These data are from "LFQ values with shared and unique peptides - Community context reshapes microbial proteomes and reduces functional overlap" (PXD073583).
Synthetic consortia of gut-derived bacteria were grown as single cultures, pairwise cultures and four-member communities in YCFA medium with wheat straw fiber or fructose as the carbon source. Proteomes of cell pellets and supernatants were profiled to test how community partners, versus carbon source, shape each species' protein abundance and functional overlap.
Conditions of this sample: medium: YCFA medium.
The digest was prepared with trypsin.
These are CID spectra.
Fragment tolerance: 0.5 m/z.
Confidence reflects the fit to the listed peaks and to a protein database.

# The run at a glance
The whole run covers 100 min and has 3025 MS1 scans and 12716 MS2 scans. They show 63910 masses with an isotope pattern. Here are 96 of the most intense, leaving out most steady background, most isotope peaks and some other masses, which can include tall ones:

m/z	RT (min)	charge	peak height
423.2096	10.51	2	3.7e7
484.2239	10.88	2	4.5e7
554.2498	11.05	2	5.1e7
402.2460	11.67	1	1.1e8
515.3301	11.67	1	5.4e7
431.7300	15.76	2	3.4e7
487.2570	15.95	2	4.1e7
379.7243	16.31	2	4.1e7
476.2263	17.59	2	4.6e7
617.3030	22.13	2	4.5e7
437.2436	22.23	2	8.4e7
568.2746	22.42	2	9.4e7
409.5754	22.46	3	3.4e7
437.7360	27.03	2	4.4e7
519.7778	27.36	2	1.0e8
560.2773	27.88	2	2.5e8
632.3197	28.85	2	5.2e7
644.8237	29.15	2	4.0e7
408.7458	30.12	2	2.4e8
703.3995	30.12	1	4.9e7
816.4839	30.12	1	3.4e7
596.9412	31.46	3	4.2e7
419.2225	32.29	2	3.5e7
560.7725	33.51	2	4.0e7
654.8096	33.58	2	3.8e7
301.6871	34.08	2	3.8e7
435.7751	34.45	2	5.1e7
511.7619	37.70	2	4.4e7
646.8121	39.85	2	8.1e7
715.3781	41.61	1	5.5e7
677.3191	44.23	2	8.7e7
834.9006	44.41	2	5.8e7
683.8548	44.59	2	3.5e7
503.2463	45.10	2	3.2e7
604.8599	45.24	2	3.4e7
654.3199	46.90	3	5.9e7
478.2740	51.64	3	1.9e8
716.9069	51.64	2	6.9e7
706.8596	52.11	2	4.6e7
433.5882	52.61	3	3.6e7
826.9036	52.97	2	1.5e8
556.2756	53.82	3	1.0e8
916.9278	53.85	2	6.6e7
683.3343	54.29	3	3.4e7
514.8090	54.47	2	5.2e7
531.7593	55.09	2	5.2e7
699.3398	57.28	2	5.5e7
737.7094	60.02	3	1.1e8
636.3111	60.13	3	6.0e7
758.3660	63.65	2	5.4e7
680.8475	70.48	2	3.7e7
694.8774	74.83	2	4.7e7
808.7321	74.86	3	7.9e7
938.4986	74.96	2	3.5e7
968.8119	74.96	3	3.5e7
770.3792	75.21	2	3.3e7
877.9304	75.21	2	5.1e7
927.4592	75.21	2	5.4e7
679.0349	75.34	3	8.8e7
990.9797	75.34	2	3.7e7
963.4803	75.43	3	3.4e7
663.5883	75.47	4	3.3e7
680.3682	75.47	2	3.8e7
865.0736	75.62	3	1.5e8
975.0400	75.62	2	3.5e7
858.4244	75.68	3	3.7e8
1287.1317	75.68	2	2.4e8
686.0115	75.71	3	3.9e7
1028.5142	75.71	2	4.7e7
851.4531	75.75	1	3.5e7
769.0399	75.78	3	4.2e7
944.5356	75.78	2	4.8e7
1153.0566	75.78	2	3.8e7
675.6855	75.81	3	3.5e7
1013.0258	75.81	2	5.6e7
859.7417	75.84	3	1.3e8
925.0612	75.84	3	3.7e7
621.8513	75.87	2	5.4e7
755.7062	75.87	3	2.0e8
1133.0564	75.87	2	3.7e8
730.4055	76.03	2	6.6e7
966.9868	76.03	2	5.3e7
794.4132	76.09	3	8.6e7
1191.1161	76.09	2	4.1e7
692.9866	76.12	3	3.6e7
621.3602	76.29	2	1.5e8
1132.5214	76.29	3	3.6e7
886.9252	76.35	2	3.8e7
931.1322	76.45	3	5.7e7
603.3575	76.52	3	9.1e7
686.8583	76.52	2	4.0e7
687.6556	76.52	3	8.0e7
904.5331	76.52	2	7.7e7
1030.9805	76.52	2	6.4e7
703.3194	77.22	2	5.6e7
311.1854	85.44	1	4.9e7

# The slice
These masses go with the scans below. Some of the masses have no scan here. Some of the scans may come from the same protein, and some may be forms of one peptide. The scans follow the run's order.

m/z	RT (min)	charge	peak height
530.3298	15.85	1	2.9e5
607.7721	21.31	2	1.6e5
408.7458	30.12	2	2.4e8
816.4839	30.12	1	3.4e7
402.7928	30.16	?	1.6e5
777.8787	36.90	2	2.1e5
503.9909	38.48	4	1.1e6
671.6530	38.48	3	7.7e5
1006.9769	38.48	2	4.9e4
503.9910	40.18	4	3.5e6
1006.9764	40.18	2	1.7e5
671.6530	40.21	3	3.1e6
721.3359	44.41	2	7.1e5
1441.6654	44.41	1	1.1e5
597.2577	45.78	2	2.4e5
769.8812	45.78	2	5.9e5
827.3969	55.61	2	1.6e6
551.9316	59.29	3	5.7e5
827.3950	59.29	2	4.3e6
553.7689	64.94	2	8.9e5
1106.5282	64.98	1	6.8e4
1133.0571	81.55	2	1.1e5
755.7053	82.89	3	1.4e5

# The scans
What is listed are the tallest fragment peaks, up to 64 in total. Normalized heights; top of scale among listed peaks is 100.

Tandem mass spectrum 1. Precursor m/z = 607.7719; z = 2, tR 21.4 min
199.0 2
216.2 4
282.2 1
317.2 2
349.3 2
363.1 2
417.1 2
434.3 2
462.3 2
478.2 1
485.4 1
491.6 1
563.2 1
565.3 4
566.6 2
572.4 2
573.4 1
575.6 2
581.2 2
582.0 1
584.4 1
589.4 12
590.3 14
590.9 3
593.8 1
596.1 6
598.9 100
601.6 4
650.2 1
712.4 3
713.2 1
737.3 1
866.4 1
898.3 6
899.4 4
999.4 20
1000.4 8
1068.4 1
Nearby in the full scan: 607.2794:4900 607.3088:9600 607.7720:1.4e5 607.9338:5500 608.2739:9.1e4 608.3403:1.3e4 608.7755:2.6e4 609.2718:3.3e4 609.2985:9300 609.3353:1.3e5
Peptide candidates:
1. SQTWM[Oxidation]SETTK | high, 99%
Source protein: Putative endopeptidase (SAMN02745229_03745, A0A1M6EM26, Butyrivibrio fibrisolvens)
Fragment annotation:
565.3 → y5
712.4 → y6
898.3 → y7
999.4 → y8
216.2 → b2
317.2 → b3
598.9 → precursor-H2O^2
713.2 → y6 M+1
899.4 → y7 M+1
1000.4 → y8 M+1

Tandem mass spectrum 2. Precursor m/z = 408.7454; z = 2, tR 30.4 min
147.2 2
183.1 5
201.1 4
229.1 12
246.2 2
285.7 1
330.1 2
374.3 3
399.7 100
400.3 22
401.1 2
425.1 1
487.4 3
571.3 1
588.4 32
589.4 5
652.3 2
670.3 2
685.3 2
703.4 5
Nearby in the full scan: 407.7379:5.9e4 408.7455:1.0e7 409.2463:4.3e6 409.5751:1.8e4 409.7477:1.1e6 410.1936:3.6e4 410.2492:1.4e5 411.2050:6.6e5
Peptide candidates:
1. LDTLQVK | high, 99%
Source protein: Putative endopeptidase (SAMN02745229_03745, A0A1M6EM26, Butyrivibrio fibrisolvens)
Fragment annotation:
147.2 → y1
246.2 → y2
374.3 → y3
487.4 → y4
588.4 → y5
703.4 → y6
229.1 → b2
330.1 → b3
685.3 → y6-H2O
201.1 → a2
399.7 → precursor-H2O^2
589.4 → y5 M+1

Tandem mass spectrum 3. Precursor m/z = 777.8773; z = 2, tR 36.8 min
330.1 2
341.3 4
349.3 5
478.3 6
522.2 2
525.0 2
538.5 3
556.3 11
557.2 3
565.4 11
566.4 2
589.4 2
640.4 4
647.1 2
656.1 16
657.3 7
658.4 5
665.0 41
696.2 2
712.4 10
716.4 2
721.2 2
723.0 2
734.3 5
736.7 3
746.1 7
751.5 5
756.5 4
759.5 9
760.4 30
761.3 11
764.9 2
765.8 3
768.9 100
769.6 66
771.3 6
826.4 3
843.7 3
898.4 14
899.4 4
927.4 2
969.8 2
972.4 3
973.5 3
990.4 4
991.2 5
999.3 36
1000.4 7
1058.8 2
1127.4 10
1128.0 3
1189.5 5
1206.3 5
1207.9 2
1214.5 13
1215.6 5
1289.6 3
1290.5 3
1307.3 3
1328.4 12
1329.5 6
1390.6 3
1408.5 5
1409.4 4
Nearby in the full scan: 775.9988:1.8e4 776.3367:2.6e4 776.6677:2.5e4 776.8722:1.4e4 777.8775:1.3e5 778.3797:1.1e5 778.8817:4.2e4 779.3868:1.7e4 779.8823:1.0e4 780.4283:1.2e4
Against scan 1, the neutral mass is about 340.21 Da heavier. Shared peaks include that scan's y5, y6, y7 and y8. Moved by the same mass: that scan's b2 to 556.3 (b5 here).
Peptide candidates:
1. IINSQTWM[Oxidation]SETTK | high, 99%
Source protein: Putative endopeptidase (SAMN02745229_03745, A0A1M6EM26, Butyrivibrio fibrisolvens)
Fragment annotation:
349.3 → y3
478.3 → y4
565.4 → y5
712.4 → y6
898.4 → y7
999.3 → y8
1127.4 → y9
1214.5 → y10
1328.4 → y11
665.0 → y11^2
341.3 → b3
556.3 → b5
990.4 → b8
1408.5 → b12
640.4 → b6-NH3
826.4 → b7-NH3
972.4 → b8-H2O
973.5 → b8-NH3
1189.5 → b10-NH3
1289.6 → b11-H2O
1390.6 → b12-H2O
768.9 → precursor-H2O^2
557.2 → b5 M+1
566.4 → y5 M+1
899.4 → y7 M+1
1000.4 → y8 M+1
1215.6 → y10 M+1
1329.5 → y11 M+1
1409.4 → b12 M+1

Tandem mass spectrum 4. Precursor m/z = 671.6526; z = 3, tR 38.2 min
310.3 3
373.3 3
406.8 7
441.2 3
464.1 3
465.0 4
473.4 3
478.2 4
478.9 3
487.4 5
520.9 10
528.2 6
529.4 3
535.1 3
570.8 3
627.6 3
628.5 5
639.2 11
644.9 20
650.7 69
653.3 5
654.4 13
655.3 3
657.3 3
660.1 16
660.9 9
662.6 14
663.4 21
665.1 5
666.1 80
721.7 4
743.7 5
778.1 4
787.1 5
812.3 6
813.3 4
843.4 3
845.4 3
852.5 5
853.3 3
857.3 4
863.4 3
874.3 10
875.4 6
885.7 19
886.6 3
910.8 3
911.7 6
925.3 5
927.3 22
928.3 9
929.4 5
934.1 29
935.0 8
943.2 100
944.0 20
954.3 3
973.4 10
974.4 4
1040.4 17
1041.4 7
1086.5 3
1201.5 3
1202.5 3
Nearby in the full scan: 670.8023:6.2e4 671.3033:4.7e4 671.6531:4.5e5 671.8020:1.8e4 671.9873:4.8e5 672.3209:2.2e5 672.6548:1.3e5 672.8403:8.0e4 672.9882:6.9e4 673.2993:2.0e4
Peptide candidates:
1. KDGGTLTSNVIDM[Oxidation]HSMYK | high, 98%
Source protein: Putative endopeptidase (SAMN02745229_03745, A0A1M6EM26, Butyrivibrio fibrisolvens)
Fragment annotation:
310.3 → y2
528.2 → y4
812.3 → y6
927.3 → y7
464.1 → y7^2
1040.4 → y8
520.9 → y8^2
885.7 → y16^2
943.2 → y17^2
874.3 → b9
973.4 → b10
1086.5 → b11
1201.5 → b12
852.5 → b16^2
934.1 → b17^2 or y17-H2O^2
529.4 → y4 M+1
875.4 → b9 M+1
928.3 → y7 M+1
974.4 → b10 M+1
1041.4 → y8 M+1
1202.5 → b12 M+1

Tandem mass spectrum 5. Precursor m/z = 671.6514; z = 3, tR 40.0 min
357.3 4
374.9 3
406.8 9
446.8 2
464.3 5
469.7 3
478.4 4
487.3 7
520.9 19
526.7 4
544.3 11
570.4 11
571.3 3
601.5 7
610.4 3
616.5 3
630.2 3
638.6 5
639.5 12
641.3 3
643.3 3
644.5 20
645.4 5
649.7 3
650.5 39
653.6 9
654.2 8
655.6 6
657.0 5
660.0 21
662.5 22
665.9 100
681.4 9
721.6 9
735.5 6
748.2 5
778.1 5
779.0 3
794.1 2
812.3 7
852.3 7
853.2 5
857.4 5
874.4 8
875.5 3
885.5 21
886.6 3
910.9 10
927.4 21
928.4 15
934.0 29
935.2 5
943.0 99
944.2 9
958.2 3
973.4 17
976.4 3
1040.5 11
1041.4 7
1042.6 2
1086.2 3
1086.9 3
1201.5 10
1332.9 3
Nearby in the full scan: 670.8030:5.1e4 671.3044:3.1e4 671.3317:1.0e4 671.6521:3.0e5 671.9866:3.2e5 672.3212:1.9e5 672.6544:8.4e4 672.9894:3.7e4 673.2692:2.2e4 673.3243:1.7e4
The same precursor as scan 4, but 2 min later. A modification may sit on another residue here, which would move the fragments between the two sites. The peaks in common include that scan's b16^2, y6, y7, y7^2, y8, y8^2, y16^2 and y17^2.
Peptide candidates:
1. KDGGTLTSNVIDMHSM[Oxidation]YK | high, 99%
Source protein: Putative endopeptidase (SAMN02745229_03745, A0A1M6EM26, Butyrivibrio fibrisolvens)
Fragment annotation:
544.3 → y4
681.4 → y5
812.3 → y6
406.8 → y6^2
927.4 → y7
464.3 → y7^2
1040.5 → y8
520.9 → y8^2
570.4 → y9^2
721.6 → y12^2
778.1 → y13^2
885.5 → y16^2
943.0 → y17^2
874.4 → b9
973.4 → b10
487.3 → b10^2
1201.5 → b12
601.5 → b12^2
735.5 → b14^2
852.3 → b16^2
934.0 → b17^2 or y17-H2O^2
665.9 → precursor-H2O^3
875.5 → b9 M+1
928.4 → y7 M+1
1041.4 → y8 M+1

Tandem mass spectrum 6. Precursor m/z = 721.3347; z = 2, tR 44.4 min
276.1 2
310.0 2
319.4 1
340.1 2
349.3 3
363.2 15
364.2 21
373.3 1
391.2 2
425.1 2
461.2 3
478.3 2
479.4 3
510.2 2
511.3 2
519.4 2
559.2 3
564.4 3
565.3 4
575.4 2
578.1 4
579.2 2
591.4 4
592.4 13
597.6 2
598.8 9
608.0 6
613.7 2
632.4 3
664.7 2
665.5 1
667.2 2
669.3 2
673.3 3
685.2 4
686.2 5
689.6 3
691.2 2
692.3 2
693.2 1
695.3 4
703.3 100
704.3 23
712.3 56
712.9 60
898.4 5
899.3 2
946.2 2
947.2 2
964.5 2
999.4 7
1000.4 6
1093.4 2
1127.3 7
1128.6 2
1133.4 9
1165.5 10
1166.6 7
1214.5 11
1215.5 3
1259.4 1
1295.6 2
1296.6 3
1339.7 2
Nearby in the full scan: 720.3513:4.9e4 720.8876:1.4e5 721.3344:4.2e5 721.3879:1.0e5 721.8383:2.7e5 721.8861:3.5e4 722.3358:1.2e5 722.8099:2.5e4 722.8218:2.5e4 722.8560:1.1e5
Relative to scan 3, the neutral mass is about 113.09 Da lighter. Recurring here: that scan's y3, y4, y5, y7, y8 and y10. Shifted by that mass, divided by the ion's charge: that scan's y11^2 to 608.0 (y10^2 here).
Peptide candidates:
1. INSQTWM[Oxidation]SETTK | high, 99%
Source protein: Putative endopeptidase (SAMN02745229_03745, A0A1M6EM26, Butyrivibrio fibrisolvens)
Fragment annotation:
349.3 → y3
478.3 → y4
565.3 → y5
898.4 → y7
999.4 → y8
564.4 → y9^2
1214.5 → y10
608.0 → y10^2
1093.4 → b9
461.2 → y4-NH3
695.3 → y6-NH3
598.8 → y10-H2O^2
899.3 → y7 M+1
1215.5 → y10 M+1

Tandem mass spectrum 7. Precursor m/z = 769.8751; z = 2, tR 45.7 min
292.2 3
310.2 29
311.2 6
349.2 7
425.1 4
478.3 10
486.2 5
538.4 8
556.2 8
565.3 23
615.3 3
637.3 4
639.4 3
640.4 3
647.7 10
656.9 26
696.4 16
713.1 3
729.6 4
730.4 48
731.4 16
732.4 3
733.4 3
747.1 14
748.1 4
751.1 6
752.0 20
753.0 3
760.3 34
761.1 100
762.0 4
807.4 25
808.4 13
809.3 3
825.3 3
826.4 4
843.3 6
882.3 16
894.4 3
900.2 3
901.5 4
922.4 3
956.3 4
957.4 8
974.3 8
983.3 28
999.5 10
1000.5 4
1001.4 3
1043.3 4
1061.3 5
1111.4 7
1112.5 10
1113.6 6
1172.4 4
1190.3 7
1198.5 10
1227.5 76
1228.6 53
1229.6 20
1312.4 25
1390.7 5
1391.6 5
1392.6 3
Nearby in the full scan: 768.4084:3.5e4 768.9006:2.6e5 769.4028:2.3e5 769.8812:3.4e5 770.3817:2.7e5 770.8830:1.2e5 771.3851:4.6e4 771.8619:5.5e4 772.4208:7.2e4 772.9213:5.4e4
Against scan 3, the neutral mass is about 16.00 Da lighter. The peaks in common include scan 3's b5, y3, y4 and y5. Moved by the same mass: scan 3's b8 to 974.3, y6 to 696.4, y7 to 882.3, y8 to 983.3, y9 to 1111.4.
Peptide candidates:
1. IINSQTWMSETTK | fairly high, 90%
Source protein: Putative endopeptidase (SAMN02745229_03745, A0A1M6EM26, Butyrivibrio fibrisolvens)
Fragment annotation:
349.2 → y3
478.3 → y4
565.3 → y5
696.4 → y6
882.3 → y7
983.3 → y8
1111.4 → y9
1198.5 → y10
1312.4 → y11
656.9 → y11^2
556.2 → b5
843.3 → b7
974.3 → b8
1061.3 → b9
1190.3 → b10
647.7 → y11-H2O^2
538.4 → b5-H2O
825.3 → b7-H2O
826.4 → b7-NH3
956.3 → b8-H2O
957.4 → b8-NH3
1043.3 → b9-H2O
1172.4 → b10-H2O
761.1 → precursor-H2O^2

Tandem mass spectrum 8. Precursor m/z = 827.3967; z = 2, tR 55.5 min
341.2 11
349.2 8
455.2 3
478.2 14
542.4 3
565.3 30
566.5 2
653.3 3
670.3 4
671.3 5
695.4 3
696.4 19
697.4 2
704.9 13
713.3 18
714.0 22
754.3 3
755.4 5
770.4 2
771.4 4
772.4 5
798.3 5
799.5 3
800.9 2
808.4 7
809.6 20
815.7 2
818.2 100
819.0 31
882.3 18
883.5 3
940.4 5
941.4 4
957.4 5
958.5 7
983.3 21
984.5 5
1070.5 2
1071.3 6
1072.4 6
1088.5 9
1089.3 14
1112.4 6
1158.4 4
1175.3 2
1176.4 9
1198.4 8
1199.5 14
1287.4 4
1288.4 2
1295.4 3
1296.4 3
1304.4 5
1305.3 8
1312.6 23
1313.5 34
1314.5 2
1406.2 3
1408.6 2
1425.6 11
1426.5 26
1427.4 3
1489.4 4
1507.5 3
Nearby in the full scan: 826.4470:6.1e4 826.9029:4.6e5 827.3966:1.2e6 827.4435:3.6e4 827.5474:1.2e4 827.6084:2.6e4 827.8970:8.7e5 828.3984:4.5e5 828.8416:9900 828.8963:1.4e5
Compared with scan 7, this peptide measures about 115.04 Da heavier. The peaks in common include that scan's y3, y4, y5, y6, y7 and y8. Shifted by that mass: scan 7's b5 to 671.3 (b6 here), b7 to 958.5 (b8 here), b8 to 1089.3 (b9 here), b9 to 1176.4 (b10 here), b10 to 1305.3 (b11 here).
Peptide candidates:
1. NIINSQ[Deamidated]TWMSETTK | fairly high, 95%
Source protein: Putative endopeptidase (SAMN02745229_03745, A0A1M6EM26, Butyrivibrio fibrisolvens)
Fragment annotation:
349.2 → y3
478.2 → y4
565.3 → y5
696.4 → y6
882.3 → y7
983.3 → y8
1112.4 → y9
1199.5 → y10
1313.5 → y11
1426.5 → y12
714.0 → y12^2
770.4 → y13^2
341.2 → b3
455.2 → b4
542.4 → b5
671.3 → b6
772.4 → b7
958.5 → b8
1089.3 → b9
1176.4 → b10
1305.3 → b11
1507.5 → b13
1295.4 → y11-H2O
1408.6 → y12-H2O
704.9 → y12-H2O^2
653.3 → b6-H2O
754.3 → b7-H2O
755.4 → b7-NH3
940.4 → b8-H2O
1071.3 → b9-H2O
1072.4 → b9-NH3
1158.4 → b10-H2O
1287.4 → b11-H2O
818.2 → precursor-H2O^2
697.4 → y6 M+1
883.5 → y7 M+1
984.5 → y8 M+1
1314.5 → y11 M+1
1427.4 → y12 M+1

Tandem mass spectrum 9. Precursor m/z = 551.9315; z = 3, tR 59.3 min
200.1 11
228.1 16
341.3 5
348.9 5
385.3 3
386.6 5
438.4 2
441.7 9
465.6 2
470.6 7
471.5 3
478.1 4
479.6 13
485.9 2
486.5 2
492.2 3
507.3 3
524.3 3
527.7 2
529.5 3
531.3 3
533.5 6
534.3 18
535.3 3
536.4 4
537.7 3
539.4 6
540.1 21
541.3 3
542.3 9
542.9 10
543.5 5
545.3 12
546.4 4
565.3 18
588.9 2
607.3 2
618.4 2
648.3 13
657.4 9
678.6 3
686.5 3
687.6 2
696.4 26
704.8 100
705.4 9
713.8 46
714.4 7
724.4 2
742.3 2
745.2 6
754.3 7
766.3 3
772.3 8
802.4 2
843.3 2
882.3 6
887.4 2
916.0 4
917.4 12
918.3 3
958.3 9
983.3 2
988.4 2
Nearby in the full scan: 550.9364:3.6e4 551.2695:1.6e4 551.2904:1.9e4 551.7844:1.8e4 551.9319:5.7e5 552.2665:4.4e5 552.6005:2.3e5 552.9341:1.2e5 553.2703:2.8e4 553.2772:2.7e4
Same neutral mass as scan 8, in a different charge state, but 4 min later. The peaks in common include that scan's b3, b5, b7, b8, y5, y6, y7 and y12^2.
Peptide candidates:
1. NIINSQ[Deamidated]TWMSETTK | fairly high, 85%
2. NIIN[Deamidated]SQTWMSETTK | very low, 10%
The fragments leave the site open.
Source protein: Putative endopeptidase (SAMN02745229_03745, A0A1M6EM26, Butyrivibrio fibrisolvens)
Fragment annotation, assuming the first:
565.3 → y5
696.4 → y6
882.3 → y7
441.7 → y7^2
492.2 → y8^2
657.4 → y11^2
713.8 → y12^2
228.1 → b2
341.3 → b3
542.3 → b5
772.3 → b7
958.3 → b8
479.6 → b8^2
545.3 → b9^2
588.9 → b10^2
648.3 → y11-H2O^2
704.8 → y12-H2O^2
524.3 → b5-H2O
200.1 → a2

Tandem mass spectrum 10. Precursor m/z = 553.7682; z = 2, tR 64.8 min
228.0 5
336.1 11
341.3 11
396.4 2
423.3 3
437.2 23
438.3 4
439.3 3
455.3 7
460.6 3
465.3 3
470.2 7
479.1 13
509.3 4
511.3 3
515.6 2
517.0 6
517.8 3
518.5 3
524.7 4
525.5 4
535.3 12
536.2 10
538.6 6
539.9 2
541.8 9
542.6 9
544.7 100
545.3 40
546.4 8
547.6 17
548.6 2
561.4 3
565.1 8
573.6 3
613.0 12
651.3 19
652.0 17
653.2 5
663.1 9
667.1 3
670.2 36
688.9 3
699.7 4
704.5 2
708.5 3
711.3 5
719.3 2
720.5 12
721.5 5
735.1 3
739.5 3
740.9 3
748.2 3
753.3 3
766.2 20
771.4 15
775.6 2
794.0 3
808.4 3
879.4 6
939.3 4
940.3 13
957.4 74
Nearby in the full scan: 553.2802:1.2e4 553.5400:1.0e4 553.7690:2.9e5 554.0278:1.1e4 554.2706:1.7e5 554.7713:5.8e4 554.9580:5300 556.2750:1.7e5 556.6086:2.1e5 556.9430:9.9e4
Compared with scan 8, this peptide measures about 547.26 Da lighter. Recurring here: that scan's b3 and b4. Moved by the same mass: that scan's y9 to 565.1 (y4 here), y10 to 652.0 (y5 here), y11 to 766.2 (y6 here), y12 to 879.4 (y7 here).
Peptide candidates:
1. NIINSQTWM | high, 99%
Source protein: Putative endopeptidase (SAMN02745229_03745, A0A1M6EM26, Butyrivibrio fibrisolvens)
Fragment annotation:
336.1 → y2
565.1 → y4
652.0 → y5
766.2 → y6
879.4 → y7
228.0 → b2
341.3 → b3
455.3 → b4
670.2 → b6
771.4 → b7
957.4 → b8
748.2 → y6-H2O
753.3 → b7-H2O
939.3 → b8-H2O
940.3 → b8-NH3
437.2 → y3 or b4-H2O
544.7 → precursor-H2O^2

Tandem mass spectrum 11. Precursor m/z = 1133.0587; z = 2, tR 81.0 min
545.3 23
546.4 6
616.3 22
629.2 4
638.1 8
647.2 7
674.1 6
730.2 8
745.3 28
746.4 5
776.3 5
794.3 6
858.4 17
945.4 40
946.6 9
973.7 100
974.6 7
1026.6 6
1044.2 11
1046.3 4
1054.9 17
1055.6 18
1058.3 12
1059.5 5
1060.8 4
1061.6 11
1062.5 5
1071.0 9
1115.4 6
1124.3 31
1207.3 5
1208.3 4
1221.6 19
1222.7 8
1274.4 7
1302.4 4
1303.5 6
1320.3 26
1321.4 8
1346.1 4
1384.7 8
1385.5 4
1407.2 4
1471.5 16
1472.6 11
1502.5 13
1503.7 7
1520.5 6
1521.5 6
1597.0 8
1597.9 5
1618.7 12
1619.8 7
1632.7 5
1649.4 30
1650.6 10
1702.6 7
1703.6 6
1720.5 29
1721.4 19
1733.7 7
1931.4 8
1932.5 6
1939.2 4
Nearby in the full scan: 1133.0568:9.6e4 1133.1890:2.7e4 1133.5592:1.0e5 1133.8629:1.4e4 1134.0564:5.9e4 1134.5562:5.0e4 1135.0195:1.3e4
Peptide candidates:
1. VGYPDDFSYYLSLEAPITSK | fairly high, 90%
Source protein: Putative endopeptidase (SAMN02745229_03745, A0A1M6EM26, Butyrivibrio fibrisolvens)
Fragment annotation:
545.3 → y5
616.3 → y6
745.3 → y7
858.4 → y8
945.4 → y9
1058.3 → y10
1221.6 → y11
1384.7 → y12
1471.5 → y13
1618.7 → y14
1733.7 → y15
973.7 → y17^2
1054.9 → y18^2
647.2 → b6
794.3 → b7
1044.2 → b9
1207.3 → b10
1320.3 → b11
1520.5 → b13
1649.4 → b14
1720.5 → b15
629.2 → b6-H2O
776.3 → b7-H2O
1302.4 → b11-H2O
1502.5 → b13-H2O
1702.6 → b15-H2O
1124.3 → precursor-H2O^2
546.4 → y5 M+1
746.4 → y7 M+1
946.6 → y9 M+1
1208.3 → b10 M+1
1222.7 → y11 M+1
1321.4 → b11 M+1
1385.5 → y12 M+1
1472.6 → y13 M+1
1521.5 → b13 M+1
1619.8 → y14 M+1
1650.6 → b14 M+1
1703.6 → b15-H2O M+1
1721.4 → b15 M+1

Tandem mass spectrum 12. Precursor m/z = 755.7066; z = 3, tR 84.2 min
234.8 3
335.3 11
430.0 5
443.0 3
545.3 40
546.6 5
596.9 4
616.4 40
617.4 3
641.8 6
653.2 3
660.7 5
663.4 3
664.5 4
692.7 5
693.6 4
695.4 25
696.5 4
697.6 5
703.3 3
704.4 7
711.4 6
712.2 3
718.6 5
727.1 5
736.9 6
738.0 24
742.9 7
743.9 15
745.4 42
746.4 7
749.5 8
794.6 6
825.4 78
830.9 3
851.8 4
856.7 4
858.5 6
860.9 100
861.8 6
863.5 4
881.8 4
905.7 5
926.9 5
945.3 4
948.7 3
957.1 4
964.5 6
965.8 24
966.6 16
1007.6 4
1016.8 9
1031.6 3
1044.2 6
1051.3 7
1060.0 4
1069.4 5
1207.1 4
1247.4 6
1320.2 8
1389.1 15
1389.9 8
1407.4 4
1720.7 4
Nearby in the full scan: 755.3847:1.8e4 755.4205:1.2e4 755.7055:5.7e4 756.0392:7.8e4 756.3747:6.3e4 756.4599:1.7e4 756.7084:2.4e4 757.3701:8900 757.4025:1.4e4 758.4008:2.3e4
Same neutral mass as scan 11, in a different charge state, but 3 min later. Shared peaks include that scan's b15, y5, y6, y7 and y8.
Peptide candidates:
1. VGYPDDFSYYLSLEAPITSK | high, 99%
Source protein: Putative endopeptidase (SAMN02745229_03745, A0A1M6EM26, Butyrivibrio fibrisolvens)
Fragment annotation:
335.3 → y3
545.3 → y5
616.4 → y6
745.4 → y7
858.5 → y8
1407.4 → b12
704.4 → b12^2
825.4 → b14^2
1720.7 → b15
860.9 → b15^2
965.8 → b17^2
1016.8 → b18^2
1060.0 → b19^2
964.5 → y17-H2O^2
695.4 → b12-H2O^2
957.1 → b17-H2O^2
1007.6 → b18-H2O^2
749.5 → precursor-H2O^3
617.4 → y6 M+1
746.4 → y7 M+1

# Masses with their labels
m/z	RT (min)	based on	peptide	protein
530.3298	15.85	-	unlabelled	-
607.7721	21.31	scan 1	SQTWM[Oxidation]SETTK	Putative endopeptidase (A0A1M6EM26)
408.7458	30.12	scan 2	LDTLQVK	Putative endopeptidase (A0A1M6EM26)
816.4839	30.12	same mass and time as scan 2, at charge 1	LDTLQVK	Putative endopeptidase (A0A1M6EM26)
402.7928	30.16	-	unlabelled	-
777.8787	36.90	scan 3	IINSQTWM[Oxidation]SETTK	Putative endopeptidase (A0A1M6EM26)
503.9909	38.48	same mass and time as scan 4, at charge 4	KDGGTLTSNVIDM[Oxidation]HSMYK	Putative endopeptidase (A0A1M6EM26)
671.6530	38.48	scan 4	KDGGTLTSNVIDM[Oxidation]HSMYK	Putative endopeptidase (A0A1M6EM26)
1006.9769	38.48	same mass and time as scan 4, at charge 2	KDGGTLTSNVIDM[Oxidation]HSMYK	Putative endopeptidase (A0A1M6EM26)
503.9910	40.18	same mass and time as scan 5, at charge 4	KDGGTLTSNVIDMHSM[Oxidation]YK	Putative endopeptidase (A0A1M6EM26)
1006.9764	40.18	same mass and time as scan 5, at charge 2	KDGGTLTSNVIDMHSM[Oxidation]YK	Putative endopeptidase (A0A1M6EM26)
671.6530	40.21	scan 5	KDGGTLTSNVIDMHSM[Oxidation]YK	Putative endopeptidase (A0A1M6EM26)
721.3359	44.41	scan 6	INSQTWM[Oxidation]SETTK	Putative endopeptidase (A0A1M6EM26)
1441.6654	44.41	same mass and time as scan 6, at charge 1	INSQTWM[Oxidation]SETTK	Putative endopeptidase (A0A1M6EM26)
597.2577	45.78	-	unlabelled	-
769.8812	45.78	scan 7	IINSQTWMSETTK	Putative endopeptidase (A0A1M6EM26)
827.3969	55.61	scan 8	NIINSQ[Deamidated]TWMSETTK	Putative endopeptidase (A0A1M6EM26)
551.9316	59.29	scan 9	NIINSQ[Deamidated]TWMSETTK (site uncertain)	Putative endopeptidase (A0A1M6EM26)
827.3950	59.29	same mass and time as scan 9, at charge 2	NIINSQ[Deamidated]TWMSETTK (site uncertain)	Putative endopeptidase (A0A1M6EM26)
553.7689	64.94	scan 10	NIINSQTWM	Putative endopeptidase (A0A1M6EM26)
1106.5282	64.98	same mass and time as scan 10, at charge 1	NIINSQTWM	Putative endopeptidase (A0A1M6EM26)
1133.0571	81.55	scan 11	VGYPDDFSYYLSLEAPITSK	Putative endopeptidase (A0A1M6EM26)
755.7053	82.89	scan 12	VGYPDDFSYYLSLEAPITSK	Putative endopeptidase (A0A1M6EM26)

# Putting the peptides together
- Scans 1, 2, 3, 4, 5, 6, 7, 8, 9, 10, 11 and 12: 8 peptides of Putative endopeptidase (SAMN02745229_03745, A0A1M6EM26, Butyrivibrio fibrisolvens). These scans cover residues 402-415 and 422-466 of its 685 residues.